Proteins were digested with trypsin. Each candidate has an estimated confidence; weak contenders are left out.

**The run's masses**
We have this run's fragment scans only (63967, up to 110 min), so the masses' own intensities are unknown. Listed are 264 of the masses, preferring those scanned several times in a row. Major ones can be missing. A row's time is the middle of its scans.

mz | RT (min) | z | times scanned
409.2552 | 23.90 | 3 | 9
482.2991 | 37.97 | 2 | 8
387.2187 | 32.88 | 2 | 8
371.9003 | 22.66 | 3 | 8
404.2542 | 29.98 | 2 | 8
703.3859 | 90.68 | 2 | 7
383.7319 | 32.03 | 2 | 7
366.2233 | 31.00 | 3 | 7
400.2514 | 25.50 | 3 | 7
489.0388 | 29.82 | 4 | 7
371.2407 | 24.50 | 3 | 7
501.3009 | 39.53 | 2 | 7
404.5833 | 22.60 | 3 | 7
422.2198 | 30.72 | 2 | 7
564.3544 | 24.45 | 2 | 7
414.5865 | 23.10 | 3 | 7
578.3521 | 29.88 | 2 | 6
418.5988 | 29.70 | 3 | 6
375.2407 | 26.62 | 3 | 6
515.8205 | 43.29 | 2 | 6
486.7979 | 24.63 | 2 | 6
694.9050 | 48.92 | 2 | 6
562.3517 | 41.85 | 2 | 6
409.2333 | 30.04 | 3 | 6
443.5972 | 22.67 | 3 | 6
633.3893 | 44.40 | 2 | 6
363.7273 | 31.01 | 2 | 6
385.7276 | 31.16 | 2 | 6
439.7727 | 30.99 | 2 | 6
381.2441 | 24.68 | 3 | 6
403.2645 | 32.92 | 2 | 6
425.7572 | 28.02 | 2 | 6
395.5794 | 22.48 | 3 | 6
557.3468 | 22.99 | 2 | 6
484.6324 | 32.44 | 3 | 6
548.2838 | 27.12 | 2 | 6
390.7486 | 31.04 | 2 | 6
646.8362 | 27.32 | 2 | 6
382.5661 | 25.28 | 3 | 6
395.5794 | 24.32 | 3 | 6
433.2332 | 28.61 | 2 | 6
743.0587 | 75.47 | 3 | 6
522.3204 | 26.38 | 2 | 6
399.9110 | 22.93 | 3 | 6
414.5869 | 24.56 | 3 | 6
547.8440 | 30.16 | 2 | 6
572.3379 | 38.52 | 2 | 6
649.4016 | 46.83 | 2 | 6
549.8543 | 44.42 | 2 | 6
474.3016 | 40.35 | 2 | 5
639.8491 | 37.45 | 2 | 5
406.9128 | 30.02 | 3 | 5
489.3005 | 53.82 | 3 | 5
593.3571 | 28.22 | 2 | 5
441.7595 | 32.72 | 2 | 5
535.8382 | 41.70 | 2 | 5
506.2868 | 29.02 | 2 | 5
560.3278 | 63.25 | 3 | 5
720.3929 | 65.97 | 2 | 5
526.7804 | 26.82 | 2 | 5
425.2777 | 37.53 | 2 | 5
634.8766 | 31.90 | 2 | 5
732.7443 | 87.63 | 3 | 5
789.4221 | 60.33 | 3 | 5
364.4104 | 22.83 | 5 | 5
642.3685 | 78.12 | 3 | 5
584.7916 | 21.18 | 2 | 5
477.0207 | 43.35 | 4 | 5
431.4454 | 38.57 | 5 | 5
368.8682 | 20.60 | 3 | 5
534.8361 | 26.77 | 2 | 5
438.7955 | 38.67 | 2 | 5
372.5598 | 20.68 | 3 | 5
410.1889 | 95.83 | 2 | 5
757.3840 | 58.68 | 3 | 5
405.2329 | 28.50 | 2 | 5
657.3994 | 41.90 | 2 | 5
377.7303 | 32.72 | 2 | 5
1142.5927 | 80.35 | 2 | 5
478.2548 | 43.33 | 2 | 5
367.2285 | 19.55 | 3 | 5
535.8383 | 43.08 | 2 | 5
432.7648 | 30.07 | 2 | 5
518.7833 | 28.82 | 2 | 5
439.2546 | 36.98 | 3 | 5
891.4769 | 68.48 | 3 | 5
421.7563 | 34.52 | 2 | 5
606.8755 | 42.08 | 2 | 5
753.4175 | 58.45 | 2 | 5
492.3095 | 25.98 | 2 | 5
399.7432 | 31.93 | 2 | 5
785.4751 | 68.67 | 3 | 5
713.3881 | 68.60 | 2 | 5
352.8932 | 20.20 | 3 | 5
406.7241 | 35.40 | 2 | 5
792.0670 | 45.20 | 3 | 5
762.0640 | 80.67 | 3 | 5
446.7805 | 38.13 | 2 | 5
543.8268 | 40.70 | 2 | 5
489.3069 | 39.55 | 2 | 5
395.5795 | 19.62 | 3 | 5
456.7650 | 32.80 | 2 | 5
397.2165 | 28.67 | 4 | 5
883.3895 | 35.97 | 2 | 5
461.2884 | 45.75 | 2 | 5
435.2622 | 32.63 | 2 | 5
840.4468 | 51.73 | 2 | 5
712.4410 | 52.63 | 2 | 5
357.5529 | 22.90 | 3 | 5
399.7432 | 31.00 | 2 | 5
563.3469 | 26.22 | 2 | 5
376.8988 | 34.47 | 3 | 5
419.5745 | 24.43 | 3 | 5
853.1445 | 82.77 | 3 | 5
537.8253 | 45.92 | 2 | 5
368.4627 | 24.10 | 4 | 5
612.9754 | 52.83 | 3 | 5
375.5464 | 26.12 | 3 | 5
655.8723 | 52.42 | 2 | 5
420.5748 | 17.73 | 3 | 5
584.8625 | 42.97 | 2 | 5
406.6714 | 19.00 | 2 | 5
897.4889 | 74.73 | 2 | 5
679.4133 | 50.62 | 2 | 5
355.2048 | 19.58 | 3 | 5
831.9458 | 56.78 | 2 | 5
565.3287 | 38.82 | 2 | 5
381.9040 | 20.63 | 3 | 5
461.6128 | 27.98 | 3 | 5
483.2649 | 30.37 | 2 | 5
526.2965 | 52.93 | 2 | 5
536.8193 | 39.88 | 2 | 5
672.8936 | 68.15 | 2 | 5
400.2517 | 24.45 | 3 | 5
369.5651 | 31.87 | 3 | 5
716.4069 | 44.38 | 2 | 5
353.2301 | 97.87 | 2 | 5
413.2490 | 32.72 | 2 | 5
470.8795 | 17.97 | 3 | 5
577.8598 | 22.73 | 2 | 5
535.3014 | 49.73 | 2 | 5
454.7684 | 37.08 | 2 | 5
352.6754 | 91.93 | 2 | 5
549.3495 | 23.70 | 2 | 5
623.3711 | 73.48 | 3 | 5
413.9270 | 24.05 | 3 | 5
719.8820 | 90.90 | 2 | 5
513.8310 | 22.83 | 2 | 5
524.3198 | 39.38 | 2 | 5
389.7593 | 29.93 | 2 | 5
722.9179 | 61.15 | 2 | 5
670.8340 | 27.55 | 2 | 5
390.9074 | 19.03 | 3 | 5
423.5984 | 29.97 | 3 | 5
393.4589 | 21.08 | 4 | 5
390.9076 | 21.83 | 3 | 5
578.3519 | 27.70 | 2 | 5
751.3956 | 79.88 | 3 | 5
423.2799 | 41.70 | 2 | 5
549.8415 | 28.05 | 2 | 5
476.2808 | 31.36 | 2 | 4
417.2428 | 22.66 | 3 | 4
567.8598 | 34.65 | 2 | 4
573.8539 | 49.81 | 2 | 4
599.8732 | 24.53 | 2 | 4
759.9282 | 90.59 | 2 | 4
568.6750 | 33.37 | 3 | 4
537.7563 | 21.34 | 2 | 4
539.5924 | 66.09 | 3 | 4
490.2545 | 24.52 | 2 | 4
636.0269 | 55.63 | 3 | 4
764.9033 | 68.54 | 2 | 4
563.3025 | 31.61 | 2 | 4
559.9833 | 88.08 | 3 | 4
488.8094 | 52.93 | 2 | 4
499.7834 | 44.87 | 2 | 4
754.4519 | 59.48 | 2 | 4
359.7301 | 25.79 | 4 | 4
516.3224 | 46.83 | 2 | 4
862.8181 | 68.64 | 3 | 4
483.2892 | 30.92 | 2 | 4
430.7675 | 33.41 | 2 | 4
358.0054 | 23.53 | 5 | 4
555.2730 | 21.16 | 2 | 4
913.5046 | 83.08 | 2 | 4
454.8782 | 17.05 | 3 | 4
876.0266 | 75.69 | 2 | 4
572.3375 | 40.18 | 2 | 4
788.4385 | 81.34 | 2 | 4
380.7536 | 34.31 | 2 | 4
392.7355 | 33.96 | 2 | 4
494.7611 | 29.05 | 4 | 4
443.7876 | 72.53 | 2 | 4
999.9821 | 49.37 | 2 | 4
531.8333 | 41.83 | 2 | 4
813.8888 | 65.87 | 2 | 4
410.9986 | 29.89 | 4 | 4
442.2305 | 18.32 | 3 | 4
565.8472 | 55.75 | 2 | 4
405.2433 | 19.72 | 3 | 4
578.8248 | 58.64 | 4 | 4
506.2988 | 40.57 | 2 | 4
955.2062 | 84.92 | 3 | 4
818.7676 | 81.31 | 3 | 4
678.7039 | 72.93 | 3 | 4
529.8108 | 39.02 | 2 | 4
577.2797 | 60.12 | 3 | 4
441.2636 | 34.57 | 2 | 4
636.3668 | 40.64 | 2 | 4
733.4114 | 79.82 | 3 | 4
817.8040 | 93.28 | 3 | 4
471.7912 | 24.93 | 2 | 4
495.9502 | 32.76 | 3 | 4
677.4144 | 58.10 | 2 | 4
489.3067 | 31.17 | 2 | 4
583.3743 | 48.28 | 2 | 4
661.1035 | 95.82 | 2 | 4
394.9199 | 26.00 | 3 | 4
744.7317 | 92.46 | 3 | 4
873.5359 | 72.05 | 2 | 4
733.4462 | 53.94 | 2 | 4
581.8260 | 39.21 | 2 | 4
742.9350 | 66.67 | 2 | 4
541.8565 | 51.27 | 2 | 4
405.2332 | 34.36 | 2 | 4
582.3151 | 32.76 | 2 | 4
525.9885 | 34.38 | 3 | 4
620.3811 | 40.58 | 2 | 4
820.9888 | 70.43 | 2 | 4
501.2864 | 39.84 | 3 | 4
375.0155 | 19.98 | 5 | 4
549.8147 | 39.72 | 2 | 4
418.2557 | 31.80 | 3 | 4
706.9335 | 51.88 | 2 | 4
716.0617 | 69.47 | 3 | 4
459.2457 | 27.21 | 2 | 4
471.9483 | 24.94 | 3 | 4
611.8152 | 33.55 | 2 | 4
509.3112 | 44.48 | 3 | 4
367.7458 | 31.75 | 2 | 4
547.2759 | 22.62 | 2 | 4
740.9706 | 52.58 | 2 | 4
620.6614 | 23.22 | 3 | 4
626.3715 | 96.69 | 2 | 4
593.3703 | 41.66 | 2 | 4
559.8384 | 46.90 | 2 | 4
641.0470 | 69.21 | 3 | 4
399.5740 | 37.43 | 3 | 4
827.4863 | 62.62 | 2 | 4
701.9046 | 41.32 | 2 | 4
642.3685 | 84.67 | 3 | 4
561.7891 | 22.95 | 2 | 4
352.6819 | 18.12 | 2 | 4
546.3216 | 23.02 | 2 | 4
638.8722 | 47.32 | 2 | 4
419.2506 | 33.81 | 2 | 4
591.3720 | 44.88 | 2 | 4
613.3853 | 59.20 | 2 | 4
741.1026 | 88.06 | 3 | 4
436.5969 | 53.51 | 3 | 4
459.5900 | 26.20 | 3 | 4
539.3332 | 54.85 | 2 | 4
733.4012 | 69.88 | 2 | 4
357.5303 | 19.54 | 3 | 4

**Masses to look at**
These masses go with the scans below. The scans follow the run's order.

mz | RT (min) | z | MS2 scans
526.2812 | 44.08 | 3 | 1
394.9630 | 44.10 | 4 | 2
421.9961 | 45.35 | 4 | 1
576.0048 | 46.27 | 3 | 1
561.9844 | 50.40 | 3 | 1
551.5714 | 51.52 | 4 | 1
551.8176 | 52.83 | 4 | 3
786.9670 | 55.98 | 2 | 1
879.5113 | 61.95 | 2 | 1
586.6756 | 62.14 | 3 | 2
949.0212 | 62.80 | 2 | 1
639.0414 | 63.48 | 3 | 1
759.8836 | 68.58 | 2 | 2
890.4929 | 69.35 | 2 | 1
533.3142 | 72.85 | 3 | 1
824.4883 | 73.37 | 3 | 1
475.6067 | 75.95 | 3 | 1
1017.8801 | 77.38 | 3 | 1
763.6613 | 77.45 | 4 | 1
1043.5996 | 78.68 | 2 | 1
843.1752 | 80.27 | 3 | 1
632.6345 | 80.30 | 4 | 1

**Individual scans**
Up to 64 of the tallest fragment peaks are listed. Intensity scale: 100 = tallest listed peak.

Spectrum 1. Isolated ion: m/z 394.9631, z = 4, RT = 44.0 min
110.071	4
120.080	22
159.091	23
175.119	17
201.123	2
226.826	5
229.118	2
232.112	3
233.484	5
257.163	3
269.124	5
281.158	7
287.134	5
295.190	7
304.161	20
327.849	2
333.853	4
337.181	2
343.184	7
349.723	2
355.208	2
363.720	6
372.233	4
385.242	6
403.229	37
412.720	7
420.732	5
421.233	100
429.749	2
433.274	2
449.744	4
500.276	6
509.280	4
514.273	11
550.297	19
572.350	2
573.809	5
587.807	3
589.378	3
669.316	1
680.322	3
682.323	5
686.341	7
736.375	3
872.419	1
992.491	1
Proposed sequence: (tmtpro)-QRHDWFVER (confidence 99%)
Fragment ions: H immonium 110.07 | F immonium 120.08 | W immonium 159.09 | y1 175.12 | internal VE-CO 201.12 | internal VE 229.12 | b4(3+) 281.16 | y2-NH3 287.13 | b2(2+) 295.19 | y2 304.16 | b5(3+) 343.18 | b3-NH3(2+) 355.21 | b3(2+) 363.72 | y3 403.23 | b4-NH3(2+) 412.72 | b4(2+) 421.23 | b1 433.27 | b5(2+) 514.27 | y4 550.30 | b2-NH3 572.35 | b6(2+) 587.81 | b2 589.38 | y5 736.38

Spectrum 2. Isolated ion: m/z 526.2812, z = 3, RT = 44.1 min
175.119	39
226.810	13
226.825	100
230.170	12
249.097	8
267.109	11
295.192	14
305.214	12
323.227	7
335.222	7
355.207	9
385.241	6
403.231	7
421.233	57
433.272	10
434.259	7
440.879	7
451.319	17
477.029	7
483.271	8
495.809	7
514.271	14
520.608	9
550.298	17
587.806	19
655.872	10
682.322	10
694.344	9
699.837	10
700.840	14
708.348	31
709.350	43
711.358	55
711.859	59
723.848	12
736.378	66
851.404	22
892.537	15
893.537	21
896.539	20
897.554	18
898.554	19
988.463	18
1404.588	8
Same neutral mass as scan 1, in a different charge state and at about the same time. The peaks in common include scan 1's b2(2+), b4(2+), b5(2+), b6(2+), y1, y3, y4 and y5.
Proposed sequence: (tmtpro)-QRHDWFVER (confidence 99%)
Fragment ions: y1 175.12 | b2(2+) 295.19 | intact tag 305.21 | b3-NH3(2+) 355.21 | y3 403.23 | b4(2+) 421.23 | b1 433.27 | b5(2+) 514.27 | precursor-NH3(3+) 520.61 | y4 550.30 | b6(2+) 587.81 | y5 736.38 | y6 851.40 | y7 988.46

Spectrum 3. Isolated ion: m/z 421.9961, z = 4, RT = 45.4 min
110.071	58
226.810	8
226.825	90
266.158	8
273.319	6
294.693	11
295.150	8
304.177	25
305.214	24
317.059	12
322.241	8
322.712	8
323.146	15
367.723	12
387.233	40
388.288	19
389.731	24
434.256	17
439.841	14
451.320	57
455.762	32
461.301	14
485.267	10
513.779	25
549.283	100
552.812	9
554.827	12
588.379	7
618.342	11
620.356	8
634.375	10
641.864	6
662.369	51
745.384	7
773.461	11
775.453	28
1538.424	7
Proposed sequence: (tmtpro)-EDLLHGGAHK(tmtpro) (confidence 99%)
Fragment ions: H immonium 110.07 | y2(2+) 294.69 | y6(3+) 304.18 | intact tag 305.21 | internal HGGA 323.15 | y5(2+) 387.23 | b1 434.26 | y1 451.32 | y6(2+) 455.76 | b6(2+) 485.27 | b7(2+) 513.78 | b2 549.28 | y2 588.38 | a3 634.38 | b3 662.37 | y5 773.46 | b4 775.45

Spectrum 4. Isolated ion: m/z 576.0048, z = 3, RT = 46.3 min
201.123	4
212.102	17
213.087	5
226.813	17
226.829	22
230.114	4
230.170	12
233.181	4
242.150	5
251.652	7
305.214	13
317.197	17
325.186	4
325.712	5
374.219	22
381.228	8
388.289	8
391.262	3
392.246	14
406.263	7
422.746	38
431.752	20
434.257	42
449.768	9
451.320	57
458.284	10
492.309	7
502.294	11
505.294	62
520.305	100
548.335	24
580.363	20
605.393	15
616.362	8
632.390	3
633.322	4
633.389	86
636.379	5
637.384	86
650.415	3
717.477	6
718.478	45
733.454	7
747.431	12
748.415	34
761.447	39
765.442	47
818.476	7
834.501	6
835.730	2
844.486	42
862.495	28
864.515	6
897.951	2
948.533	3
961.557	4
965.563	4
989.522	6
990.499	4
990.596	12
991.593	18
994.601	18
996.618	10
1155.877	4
Proposed sequence: (tmtpro)-SQLQTVQGEK(tmtpro) (confidence 99%)
Fragment ions: internal TV 201.12 | internal QT-H2O 212.10 | internal QT 230.11 | internal QL 242.15 | intact tag 305.21 | y4-H2O(2+) 374.22 | b1 392.25 | y1 451.32 | a2 492.31 | b2-H2O 502.29 | b2 520.31 | y2 580.36 | a3 605.39 | b3-NH3 616.36 | b3 633.39 | y3 637.38 | a4 733.45 | y4-H2O 747.43 | y4-NH3 748.42 | b4 761.45 | y4 765.44 | a5 834.50 | b5-H2O 844.49 | b5 862.50 | y5 864.52 | y6-NH3 948.53 | b6 961.56 | y6 965.56

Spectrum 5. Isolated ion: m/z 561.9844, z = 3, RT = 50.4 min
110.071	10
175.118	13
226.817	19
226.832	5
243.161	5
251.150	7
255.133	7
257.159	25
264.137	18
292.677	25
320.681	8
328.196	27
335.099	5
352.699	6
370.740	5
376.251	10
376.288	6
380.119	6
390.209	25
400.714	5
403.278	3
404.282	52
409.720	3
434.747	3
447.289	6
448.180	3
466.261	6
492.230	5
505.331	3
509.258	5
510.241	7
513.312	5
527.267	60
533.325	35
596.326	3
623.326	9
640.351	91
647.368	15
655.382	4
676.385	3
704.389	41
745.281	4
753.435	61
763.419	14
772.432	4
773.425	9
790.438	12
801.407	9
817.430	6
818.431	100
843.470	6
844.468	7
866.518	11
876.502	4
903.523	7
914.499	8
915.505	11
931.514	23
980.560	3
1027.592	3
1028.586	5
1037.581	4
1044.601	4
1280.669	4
Proposed sequence: (tmtpro)-VENGNIILHTNR (confidence 99%)
Fragment ions: H immonium 110.07 | y1 175.12 | internal LH 251.15 | y4-H2O(2+) 255.13 | y4(2+) 264.14 | y5(2+) 320.68 | a1 376.29 | y3 390.21 | b1 404.28 | a2 505.33 | y4-H2O 509.26 | y4-NH3 510.24 | y4 527.27 | b2 533.33 | y5-NH3 623.33 | y5 640.35 | b3 647.37 | b4 704.39 | y6 753.44 | a5 790.44 | b5-NH3 801.41 | b5 818.43 | y7 866.52 | a6 903.52 | b6 931.51 | y8 980.56 | y9 1037.58 | b7 1044.60 | y11 1280.67
Probable second peptide in the scan: (tmtpro)-AHAAIAAGQLAVER (3+), giving b2 513.31 | b4 655.38 | y7 772.43 | y8 843.47 | y9 914.50 | y10 1027.59

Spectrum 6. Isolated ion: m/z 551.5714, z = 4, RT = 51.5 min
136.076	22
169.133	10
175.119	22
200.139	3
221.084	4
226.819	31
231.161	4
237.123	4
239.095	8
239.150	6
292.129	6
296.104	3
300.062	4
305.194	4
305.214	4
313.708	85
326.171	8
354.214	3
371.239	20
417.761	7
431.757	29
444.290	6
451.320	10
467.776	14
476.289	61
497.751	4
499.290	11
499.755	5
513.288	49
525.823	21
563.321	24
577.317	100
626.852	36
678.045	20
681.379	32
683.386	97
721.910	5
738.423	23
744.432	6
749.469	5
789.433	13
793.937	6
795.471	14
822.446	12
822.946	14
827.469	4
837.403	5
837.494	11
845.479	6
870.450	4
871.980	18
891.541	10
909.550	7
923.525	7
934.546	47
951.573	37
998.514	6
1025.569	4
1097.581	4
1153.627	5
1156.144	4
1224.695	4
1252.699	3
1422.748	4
Proposed sequence: (tmtpro)-RVGGSTYQVPVEVRPVR (confidence 99%)
Fragment ions: Y immonium 136.08 | y1 175.12 | b1(2+) 231.16 | internal YQ 292.13 | y5-NH3(2+) 305.19 | intact tag 305.21 | y5(2+) 313.71 | internal PVE 326.17 | y3-NH3 354.21 | y3 371.24 | b6(2+) 431.76 | y8-NH3(2+) 467.78 | y8(2+) 476.29 | b7(2+) 513.29 | y9(2+) 525.82 | b8(2+) 577.32 | b9(2+) 626.85 | y12(2+) 721.91 | y6-NH3 738.42 | b5-NH3 744.43 | b12(2+) 789.43 | y14(2+) 793.94 | y15(2+) 822.45 | y15(2+) M+1 822.95 | y7-NH3 837.49 | b6-NH3 845.48 | y16(2+) 871.98 | y8-NH3 934.55 | y8 951.57 | b7 1025.57 | b8 1153.63 | a9 1224.70 | b9 1252.70

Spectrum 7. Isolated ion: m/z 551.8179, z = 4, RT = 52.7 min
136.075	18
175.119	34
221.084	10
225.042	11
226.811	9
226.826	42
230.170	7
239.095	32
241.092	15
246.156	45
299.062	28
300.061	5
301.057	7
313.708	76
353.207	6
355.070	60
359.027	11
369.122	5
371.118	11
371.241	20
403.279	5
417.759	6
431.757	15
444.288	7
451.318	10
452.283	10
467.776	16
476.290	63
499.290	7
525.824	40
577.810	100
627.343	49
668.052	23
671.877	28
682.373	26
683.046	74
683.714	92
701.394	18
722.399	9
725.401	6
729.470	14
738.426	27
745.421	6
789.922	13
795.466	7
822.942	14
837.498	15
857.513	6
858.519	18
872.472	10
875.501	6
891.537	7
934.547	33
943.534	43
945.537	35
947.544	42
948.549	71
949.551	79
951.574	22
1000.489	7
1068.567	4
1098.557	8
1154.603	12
Compared with scan 6, this peptide measures about 0.99 Da heavier. The peaks in common include that scan's b6(2+), y1, y3, y5(2+), y8, y8(2+) and y9(2+). Shifted by that mass, divided by the ion's charge: scan 6's b8 to 1154.60, b8(2+) to 577.81, b9(2+) to 627.34, b12(2+) to 789.92, y12(2+) to 722.40.
Proposed sequence: (tmtpro)-RVGGSTYQ(deam)VPVEVRPVR (confidence 98%)
Fragment ions: Y immonium 136.08 | y1 175.12 | y5(2+) 313.71 | y3 371.24 | b6(2+) 431.76 | y8-NH3(2+) 467.78 | y8(2+) 476.29 | y9(2+) 525.82 | b8(2+) 577.81 | b9(2+) 627.34 | y11(2+) 671.88 | y12(2+) 722.40 | b11(2+) 725.40 | y6-NH3 738.43 | b12(2+) 789.92 | y15(2+) 822.94 | y7-NH3 837.50 | y16(2+) 872.47 | y8-NH3 934.55 | y8 951.57 | b8 1154.60

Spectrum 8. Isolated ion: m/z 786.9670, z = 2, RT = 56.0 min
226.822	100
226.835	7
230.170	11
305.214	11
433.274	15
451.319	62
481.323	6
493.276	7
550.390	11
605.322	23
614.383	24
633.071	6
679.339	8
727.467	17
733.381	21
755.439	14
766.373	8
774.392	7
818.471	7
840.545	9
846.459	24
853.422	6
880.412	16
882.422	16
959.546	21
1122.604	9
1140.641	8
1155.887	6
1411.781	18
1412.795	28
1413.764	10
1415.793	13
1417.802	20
Proposed sequence: (tmtpro)-QGDQIIYK(tmtpro) (confidence 99%)
Fragment ions: intact tag 305.21 | b1 433.27 | y1 451.32 | b3 605.32 | y2 614.38 | y3 727.47 | b4 733.38 | a5 818.47 | y4 840.55 | b5 846.46 | b6 959.55 | b7 1122.60 | y7 1140.64

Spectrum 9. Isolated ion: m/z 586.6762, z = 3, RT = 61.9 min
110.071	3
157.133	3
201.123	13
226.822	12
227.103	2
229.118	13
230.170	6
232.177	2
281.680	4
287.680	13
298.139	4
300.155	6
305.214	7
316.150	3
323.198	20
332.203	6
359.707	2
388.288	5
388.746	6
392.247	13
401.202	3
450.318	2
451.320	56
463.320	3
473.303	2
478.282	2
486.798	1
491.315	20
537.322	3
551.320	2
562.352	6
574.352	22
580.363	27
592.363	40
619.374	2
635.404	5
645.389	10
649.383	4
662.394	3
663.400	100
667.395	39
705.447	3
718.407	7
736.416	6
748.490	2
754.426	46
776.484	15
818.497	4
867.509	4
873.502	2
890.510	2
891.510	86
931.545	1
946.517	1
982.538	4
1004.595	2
Proposed sequence: (tmtpro)-SVTAIDISSEK(tmtpro) (confidence 99%)
Fragment ions: internal VT 201.12 | internal ID 229.12 | y2-H2O(2+) 281.68 | internal DIS-H2O 298.14 | internal AID 300.16 | intact tag 305.21 | internal DIS 316.15 | b1 392.25 | internal TAID 401.20 | y1 451.32 | a2 463.32 | b2-H2O 473.30 | b2 491.32 | y2-H2O 562.35 | b3-H2O 574.35 | y2 580.36 | b3 592.36 | a4 635.40 | b4-H2O 645.39 | y3-H2O 649.38 | b4 663.40 | y3 667.40 | y4-H2O 736.42 | a5 748.49 | y4 754.43 | b5 776.48 | y5 867.51 | b6-H2O 873.50 | b6 891.51 | y6 982.54 | b7 1004.60

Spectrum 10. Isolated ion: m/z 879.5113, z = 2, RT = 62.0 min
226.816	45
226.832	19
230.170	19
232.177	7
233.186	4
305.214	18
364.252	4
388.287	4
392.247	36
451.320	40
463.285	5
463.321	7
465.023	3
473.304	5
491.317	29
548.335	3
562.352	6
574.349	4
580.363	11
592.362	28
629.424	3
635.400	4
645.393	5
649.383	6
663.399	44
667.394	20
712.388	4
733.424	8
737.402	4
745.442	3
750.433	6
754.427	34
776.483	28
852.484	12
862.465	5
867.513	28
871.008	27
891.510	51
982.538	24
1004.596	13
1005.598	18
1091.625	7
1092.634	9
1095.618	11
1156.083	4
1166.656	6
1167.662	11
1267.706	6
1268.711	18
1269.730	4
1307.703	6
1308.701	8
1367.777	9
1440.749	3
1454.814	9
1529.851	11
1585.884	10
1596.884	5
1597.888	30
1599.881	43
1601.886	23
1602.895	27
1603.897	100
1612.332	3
The same neutral mass as scan 9, at another charge and at about the same time. The peaks in common include that scan's b6, b7, y1, y2, y3, y4, y5 and y6.
Proposed sequence: (tmtpro)-SVTAIDISSEK(tmtpro) (confidence 99%)
Fragment ions: intact tag 305.21 | a1 364.25 | b1 392.25 | y1 451.32 | a2 463.32 | b2-H2O 473.30 | b2 491.32 | y2-H2O 562.35 | b3-H2O 574.35 | y2 580.36 | b3 592.36 | a4 635.40 | b4-H2O 645.39 | y3-H2O 649.38 | b4 663.40 | y3 667.39 | y4-NH3 737.40 | y4 754.43 | b5 776.48 | y5 867.51 | b6 891.51 | y6 982.54 | b7 1004.60 | b8 1091.63 | b8 M+1 1092.63 | y7 1095.62 | y8 1166.66 | y9 1267.71 | b10 1307.70 | b10 M+1 1308.70

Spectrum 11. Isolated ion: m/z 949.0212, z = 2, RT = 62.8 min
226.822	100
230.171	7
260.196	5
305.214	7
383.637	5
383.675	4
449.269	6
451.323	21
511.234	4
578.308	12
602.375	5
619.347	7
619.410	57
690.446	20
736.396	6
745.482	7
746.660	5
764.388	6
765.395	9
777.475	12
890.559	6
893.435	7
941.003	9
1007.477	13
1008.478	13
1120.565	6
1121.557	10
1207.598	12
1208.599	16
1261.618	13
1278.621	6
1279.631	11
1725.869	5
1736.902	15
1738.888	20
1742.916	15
Proposed sequence: (tmtpro)-GSEWENLSAPAK(tmtpro) (confidence 99%)
Fragment ions: intact tag 305.21 | b2 449.27 | y1 451.32 | b3 578.31 | y3-NH3 602.38 | y3 619.41 | y4 690.45 | a4 736.40 | b4 764.39 | y5 777.48 | y6 890.56 | b5 893.44 | b6 1007.48 | b6 M+1 1008.48 | b7 1120.57 | b8 1207.60 | b8 M+1 1208.60 | b9-NH3 1261.62 | b9 1278.62

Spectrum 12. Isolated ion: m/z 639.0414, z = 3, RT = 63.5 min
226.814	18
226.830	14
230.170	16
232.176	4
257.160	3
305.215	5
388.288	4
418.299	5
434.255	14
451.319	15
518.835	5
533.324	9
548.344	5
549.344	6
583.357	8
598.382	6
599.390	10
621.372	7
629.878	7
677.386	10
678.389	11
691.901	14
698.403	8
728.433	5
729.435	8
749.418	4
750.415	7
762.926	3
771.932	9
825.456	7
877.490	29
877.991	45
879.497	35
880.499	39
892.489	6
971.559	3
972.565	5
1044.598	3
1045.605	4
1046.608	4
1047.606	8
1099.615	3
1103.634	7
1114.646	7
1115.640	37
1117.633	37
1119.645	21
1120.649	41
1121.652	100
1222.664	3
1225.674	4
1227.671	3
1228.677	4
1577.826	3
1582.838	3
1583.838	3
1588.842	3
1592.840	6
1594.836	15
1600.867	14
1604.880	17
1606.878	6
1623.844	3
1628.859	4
Proposed sequence: (tmtpro)-LDAK(tmtpro)EETFVVR (confidence 90%)
Fragment ions: y2-NH3 257.16 | intact tag 305.22 | b1 418.30 | b4(2+) 518.84 | b2 533.32 | b5(2+) 583.36 | y5 621.37 | y9(2+) 691.90 | b7(2+) 698.40 | y10(2+) 749.42 | y6 750.42 | b8-H2O(2+) 762.93 | b8(2+) 771.93

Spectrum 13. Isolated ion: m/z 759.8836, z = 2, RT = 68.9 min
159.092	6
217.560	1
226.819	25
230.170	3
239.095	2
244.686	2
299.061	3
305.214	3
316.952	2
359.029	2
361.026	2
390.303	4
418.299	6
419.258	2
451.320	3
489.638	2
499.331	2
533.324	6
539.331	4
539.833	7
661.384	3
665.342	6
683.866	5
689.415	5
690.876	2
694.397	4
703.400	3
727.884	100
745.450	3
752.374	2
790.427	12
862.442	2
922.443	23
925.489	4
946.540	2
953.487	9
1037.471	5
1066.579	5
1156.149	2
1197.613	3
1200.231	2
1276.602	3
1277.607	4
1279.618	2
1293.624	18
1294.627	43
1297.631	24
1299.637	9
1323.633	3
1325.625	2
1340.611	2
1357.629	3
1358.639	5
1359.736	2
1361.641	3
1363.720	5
Proposed sequence: (tmtpro)-LDGAEYLMM(ox)R (confidence 80%) / (tmtpro)-LDGAEYLM(ox)MR (confidence 5%)
The peaks do not settle the modification site.
Fragment ions, taking the likeliest candidate: intact tag 305.21 | a1 390.30 | b1 418.30 | b2 533.32 | b4 661.38 | y5-CH4SO 665.34 | precursor-CH4SO(2+) 727.88 | b5 790.43 | y8-CH4SO 922.44 | a6 925.49 | b6 953.49 | y9-CH4SO 1037.47 | b7 1066.58 | b8 1197.61

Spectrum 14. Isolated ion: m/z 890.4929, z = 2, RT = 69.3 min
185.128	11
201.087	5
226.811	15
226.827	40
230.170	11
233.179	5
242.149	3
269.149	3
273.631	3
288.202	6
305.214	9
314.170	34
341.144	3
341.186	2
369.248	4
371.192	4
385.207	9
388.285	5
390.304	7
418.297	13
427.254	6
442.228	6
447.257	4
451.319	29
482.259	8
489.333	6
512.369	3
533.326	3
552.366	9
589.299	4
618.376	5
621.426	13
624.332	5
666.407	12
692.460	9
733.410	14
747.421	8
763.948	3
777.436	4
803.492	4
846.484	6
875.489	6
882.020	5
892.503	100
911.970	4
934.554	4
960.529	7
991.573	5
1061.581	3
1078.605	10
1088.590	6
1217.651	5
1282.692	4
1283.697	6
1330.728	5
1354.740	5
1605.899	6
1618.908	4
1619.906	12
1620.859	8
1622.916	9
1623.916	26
Proposed sequence: IAELAGFSVPENTK(tmtpro) (confidence 99%)
Fragment ions: b2 185.13 | internal LAG 242.15 | intact tag 305.21 | b3 314.17 | internal PEN 341.14 | internal ELAG 371.19 | internal AELA 385.21 | b4 427.25 | y1 451.32 | y2 552.37 | y3 666.41 | y4-H2O 777.44 | y5 892.50 | y6 991.57 | y7-NH3 1061.58 | y7 1078.61 | y9 1282.69 | y9 M+1 1283.70

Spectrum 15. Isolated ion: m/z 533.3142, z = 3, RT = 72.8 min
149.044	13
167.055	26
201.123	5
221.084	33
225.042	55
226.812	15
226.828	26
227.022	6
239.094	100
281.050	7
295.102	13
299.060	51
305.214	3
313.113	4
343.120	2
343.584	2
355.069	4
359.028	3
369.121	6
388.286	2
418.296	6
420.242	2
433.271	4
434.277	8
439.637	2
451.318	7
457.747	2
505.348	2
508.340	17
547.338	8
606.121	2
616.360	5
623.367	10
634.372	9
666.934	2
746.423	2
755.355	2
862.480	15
Proposed sequence: (tmtpro)-LESLDLDGK(tmtpro) (confidence 99%)
Fragment ions: intact tag 305.21 | b1 418.30 | y1 451.32 | y2 508.34 | b2 547.34 | b3-H2O 616.36 | y3 623.37 | b3 634.37 | b5 862.48

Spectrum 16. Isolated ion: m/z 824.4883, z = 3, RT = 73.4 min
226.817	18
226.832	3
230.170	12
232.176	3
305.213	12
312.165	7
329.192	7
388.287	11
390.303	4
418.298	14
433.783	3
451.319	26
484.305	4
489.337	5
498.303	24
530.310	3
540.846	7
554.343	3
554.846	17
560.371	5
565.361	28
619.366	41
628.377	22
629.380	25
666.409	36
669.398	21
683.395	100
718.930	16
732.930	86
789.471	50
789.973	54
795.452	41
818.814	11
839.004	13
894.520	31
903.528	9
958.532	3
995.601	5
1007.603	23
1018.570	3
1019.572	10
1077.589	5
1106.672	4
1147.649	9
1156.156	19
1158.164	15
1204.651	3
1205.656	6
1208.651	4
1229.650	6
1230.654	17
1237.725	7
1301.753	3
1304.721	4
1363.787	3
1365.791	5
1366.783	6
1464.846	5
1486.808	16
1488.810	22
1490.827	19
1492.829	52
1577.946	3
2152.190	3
Proposed sequence: (tmtpro)-K(tmtpro)EEIEQVLVETNK(tmtpro) (confidence 99%)
Fragment ions: intact tag 305.21 | b2(2+) 433.78 | y1 451.32 | b3(2+) 498.30 | b4(2+) 554.85 | y2 565.36 | b5(2+) 619.37 | y3 666.41 | b6(2+) 683.40 | b7(2+) 732.93 | b8(2+) 789.47 | b8(2+) M+1 789.97 | y4 795.45 | precursor-NH3(3+) 818.81 | b9(2+) 839.00 | y5 894.52 | b10(2+) 903.53 | b3 995.60 | y6 1007.60 | y7 1106.67 | b5 1237.73 | b6 1365.79 | b6 M+1 1366.78 | b7 1464.85 | b8 1577.95
Probable second peptide in the scan: (tmtpro)-LAAETIDVSLPGR (2+), giving y3 329.19 | b2 489.34 | b3 560.37 | y6 628.38 | b7 1018.57

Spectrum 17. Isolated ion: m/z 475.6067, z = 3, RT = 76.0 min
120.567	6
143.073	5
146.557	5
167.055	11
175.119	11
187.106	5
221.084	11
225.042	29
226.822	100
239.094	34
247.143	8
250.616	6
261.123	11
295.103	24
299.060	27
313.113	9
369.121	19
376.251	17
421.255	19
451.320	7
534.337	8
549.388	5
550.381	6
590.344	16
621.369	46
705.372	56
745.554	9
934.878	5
Proposed sequence: (tmtpro)-AVDDVSLFVR (confidence 99%)
Fragment ions: y1 175.12 | b1 376.25 | y3 421.26 | y4 534.34 | b3 590.34 | y5 621.37 | b4 705.37

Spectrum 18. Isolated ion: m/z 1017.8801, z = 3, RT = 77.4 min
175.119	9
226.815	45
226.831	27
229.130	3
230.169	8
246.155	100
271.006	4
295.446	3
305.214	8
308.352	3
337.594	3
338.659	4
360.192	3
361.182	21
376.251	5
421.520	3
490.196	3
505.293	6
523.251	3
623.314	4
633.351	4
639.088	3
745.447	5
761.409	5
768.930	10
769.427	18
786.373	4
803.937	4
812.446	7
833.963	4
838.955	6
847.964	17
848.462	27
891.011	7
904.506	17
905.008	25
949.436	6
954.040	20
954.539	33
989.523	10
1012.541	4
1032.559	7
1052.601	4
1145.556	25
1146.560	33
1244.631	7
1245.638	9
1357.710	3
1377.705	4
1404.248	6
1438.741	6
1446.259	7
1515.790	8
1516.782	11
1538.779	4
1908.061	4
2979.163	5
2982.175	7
Proposed sequence: (tmtpro)-AEQQLDK(tmtpro)DSAIVPVYYYVN(deam)AR (confidence 99%)
Fragment ions: y1 175.12 | y2-NH3 229.13 | y2 246.16 | intact tag 305.21 | internal PVY 360.19 | y3 361.18 | b1 376.25 | internal YYY 490.20 | b2 505.29 | internal PVYY 523.25 | y5 623.31 | b3 633.35 | b4 761.41 | b8(2+) 768.93 | y6 786.37 | b9-NH3(2+) 803.94 | b9(2+) 812.45 | b10-H2O(2+) 838.96 | b10(2+) 847.96 | b10(2+) M+1 848.46 | b11(2+) 904.51 | b11(2+) M+1 905.01 | y7 949.44 | b12(2+) 954.04 | b12(2+) M+1 954.54 | b6 989.52 | y9 1145.56 | y9 M+1 1146.56 | y10 1244.63 | y10 M+1 1245.64 | y11 1357.71 | y13 1515.79 | y13 M+1 1516.78

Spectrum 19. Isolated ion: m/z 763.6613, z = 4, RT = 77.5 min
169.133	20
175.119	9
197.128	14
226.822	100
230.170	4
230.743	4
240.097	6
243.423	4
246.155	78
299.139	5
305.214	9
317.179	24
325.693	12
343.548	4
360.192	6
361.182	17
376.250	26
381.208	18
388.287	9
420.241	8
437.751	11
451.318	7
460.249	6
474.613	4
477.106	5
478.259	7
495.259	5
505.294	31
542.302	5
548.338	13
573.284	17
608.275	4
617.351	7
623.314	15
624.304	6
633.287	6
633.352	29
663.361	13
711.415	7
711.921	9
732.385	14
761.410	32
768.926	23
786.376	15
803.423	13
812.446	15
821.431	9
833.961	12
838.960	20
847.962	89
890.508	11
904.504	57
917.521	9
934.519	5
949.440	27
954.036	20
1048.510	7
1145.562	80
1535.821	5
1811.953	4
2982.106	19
Same neutral mass as scan 18, at another charge and at about the same time. Recurring here: scan 18's b12(2+), y1, y2, y3, y5, y6, y7 and y9.
Proposed sequence: (tmtpro)-AEQQLDK(tmtpro)DSAIVPVYYYVN(deam)AR (confidence 99%)
Fragment ions: internal VP-CO 169.13 | y1 175.12 | internal VP 197.13 | y2 246.16 | intact tag 305.21 | internal PVY 360.19 | y3 361.18 | b1 376.25 | y4 460.25 | b2 505.29 | internal DK(tmtpro) 548.34 | y9(2+) 573.28 | y5 623.31 | b3 633.35 | internal DK(tmtpro)D 663.36 | b7(2+) 711.42 | b7(2+) M+1 711.92 | b4 761.41 | b8(2+) 768.93 | y6 786.38 | b9(2+) 812.45 | b10-H2O(2+) 838.96 | b10(2+) 847.96 | b11(2+) 904.50 | y7 949.44 | b12(2+) 954.04 | y8 1048.51 | y9 1145.56

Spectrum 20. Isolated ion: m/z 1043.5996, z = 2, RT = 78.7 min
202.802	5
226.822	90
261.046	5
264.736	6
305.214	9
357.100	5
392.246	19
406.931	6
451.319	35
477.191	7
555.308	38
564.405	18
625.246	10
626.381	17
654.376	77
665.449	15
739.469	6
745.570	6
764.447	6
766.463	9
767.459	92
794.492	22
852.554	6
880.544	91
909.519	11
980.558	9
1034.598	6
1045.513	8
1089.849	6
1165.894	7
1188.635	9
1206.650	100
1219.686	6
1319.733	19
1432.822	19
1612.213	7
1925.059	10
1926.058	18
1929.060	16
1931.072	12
Proposed sequence: (tmtpro)-SYVILPEADETLK(tmtpro) (confidence 99%)
Fragment ions: intact tag 305.21 | b1 392.25 | y1 451.32 | b2 555.31 | y2 564.41 | a3 626.38 | b3 654.38 | y3 665.45 | a4 739.47 | b4 767.46 | y4 794.49 | a5 852.55 | b5 880.54 | y5 909.52 | y6 980.56 | precursor-H2O(2+) 1034.60 | y8-H2O 1188.64 | y8 1206.65 | y9 1319.73 | y10 1432.82

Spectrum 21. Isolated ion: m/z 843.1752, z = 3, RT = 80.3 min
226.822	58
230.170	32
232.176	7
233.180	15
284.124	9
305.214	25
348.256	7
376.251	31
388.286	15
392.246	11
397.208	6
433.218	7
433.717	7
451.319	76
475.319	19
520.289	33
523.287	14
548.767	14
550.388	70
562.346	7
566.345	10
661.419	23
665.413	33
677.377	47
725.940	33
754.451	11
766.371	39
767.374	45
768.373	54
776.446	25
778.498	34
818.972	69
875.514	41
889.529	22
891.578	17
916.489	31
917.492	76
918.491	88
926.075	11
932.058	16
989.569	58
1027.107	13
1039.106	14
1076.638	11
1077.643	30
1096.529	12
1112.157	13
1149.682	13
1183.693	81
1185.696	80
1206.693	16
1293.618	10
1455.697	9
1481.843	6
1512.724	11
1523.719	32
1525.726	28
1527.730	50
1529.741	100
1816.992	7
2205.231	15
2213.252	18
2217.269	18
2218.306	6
Proposed sequence: (tmtpro)-AVSDVLK(tmtpro)EGEIIDVK(tmtpro) (confidence 99%)
Fragment ions: intact tag 305.21 | a1 348.26 | b1 376.25 | y1 451.32 | b2 475.32 | y2 550.39 | b3 562.35 | b7(2+) 661.42 | y3 665.41 | b4 677.38 | b8(2+) 725.94 | b9(2+) 754.45 | b5 776.45 | y4 778.50 | b10(2+) 818.97 | b11(2+) 875.51 | b6 889.53 | y5 891.58 | y11(2+) 926.08 | b12(2+) 932.06 | b13(2+) 989.57 | y13(2+) 1027.11 | b14(2+) 1039.11 | y14(2+) 1076.64 | y7 1077.64 | y8 1206.69

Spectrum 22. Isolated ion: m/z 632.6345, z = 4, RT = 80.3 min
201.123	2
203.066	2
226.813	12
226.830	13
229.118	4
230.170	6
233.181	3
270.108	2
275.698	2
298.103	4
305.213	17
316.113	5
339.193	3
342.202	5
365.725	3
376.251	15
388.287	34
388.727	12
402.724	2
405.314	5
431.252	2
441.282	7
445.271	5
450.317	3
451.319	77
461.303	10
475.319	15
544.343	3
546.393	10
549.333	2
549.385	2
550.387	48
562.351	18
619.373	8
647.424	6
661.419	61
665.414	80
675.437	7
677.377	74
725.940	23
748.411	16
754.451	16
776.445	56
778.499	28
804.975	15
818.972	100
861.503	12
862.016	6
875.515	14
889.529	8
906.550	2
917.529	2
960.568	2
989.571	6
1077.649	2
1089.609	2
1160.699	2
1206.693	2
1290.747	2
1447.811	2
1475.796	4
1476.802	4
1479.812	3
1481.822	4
The same neutral mass as scan 21, in a different charge state and at about the same time. Recurring here: that scan's b11(2+), b13(2+), y1, y2, y3, y4, y7 and y8.
Proposed sequence: (tmtpro)-AVSDVLK(tmtpro)EGEIIDVK(tmtpro) (confidence 99%)
Fragment ions: internal ID-CO 201.12 | internal SD 203.07 | internal ID 229.12 | y2(2+) 275.70 | internal EGE-H2O 298.10 | intact tag 305.21 | internal EGE 316.11 | internal IID 342.20 | b1 376.25 | y1 451.32 | b2 475.32 | b3-H2O 544.34 | internal LK(tmtpro) 546.39 | y2 550.39 | b3 562.35 | internal K(tmtpro)EG 619.37 | b7(2+) 661.42 | y3 665.41 | internal LK(tmtpro)E 675.44 | b4 677.38 | b8(2+) 725.94 | internal K(tmtpro)EGE 748.41 | b9(2+) 754.45 | b5 776.45 | y4 778.50 | b10(2+) 818.97 | b11(2+) 875.52 | b6 889.53 | b13(2+) 989.57 | y7 1077.65 | y8 1206.69

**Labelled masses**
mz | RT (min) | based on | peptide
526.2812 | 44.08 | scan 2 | (tmtpro)-QRHDWFVER
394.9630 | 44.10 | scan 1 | (tmtpro)-QRHDWFVER
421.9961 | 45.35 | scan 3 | (tmtpro)-EDLLHGGAHK(tmtpro)
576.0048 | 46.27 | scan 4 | (tmtpro)-SQLQTVQGEK(tmtpro)
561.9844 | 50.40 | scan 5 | (tmtpro)-VENGNIILHTNR
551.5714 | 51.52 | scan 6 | (tmtpro)-RVGGSTYQVPVEVRPVR
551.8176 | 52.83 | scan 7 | (tmtpro)-RVGGSTYQ(deam)VPVEVRPVR
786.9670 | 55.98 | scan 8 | (tmtpro)-QGDQIIYK(tmtpro)
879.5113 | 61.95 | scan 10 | (tmtpro)-SVTAIDISSEK(tmtpro)
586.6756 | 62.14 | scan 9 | (tmtpro)-SVTAIDISSEK(tmtpro)
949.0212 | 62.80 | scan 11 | (tmtpro)-GSEWENLSAPAK(tmtpro)
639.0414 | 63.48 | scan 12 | (tmtpro)-LDAK(tmtpro)EETFVVR
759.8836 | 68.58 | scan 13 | (tmtpro)-LDGAEYLMM(ox)R (site uncertain)
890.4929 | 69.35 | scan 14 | IAELAGFSVPENTK(tmtpro)
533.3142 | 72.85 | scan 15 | (tmtpro)-LESLDLDGK(tmtpro)
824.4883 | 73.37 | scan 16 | (tmtpro)-K(tmtpro)EEIEQVLVETNK(tmtpro)
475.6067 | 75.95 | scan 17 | (tmtpro)-AVDDVSLFVR
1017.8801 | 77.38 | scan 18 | (tmtpro)-AEQQLDK(tmtpro)DSAIVPVYYYVN(deam)AR
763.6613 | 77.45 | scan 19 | (tmtpro)-AEQQLDK(tmtpro)DSAIVPVYYYVN(deam)AR
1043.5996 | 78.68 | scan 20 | (tmtpro)-SYVILPEADETLK(tmtpro)
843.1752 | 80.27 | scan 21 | (tmtpro)-AVSDVLK(tmtpro)EGEIIDVK(tmtpro)
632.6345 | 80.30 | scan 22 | (tmtpro)-AVSDVLK(tmtpro)EGEIIDVK(tmtpro)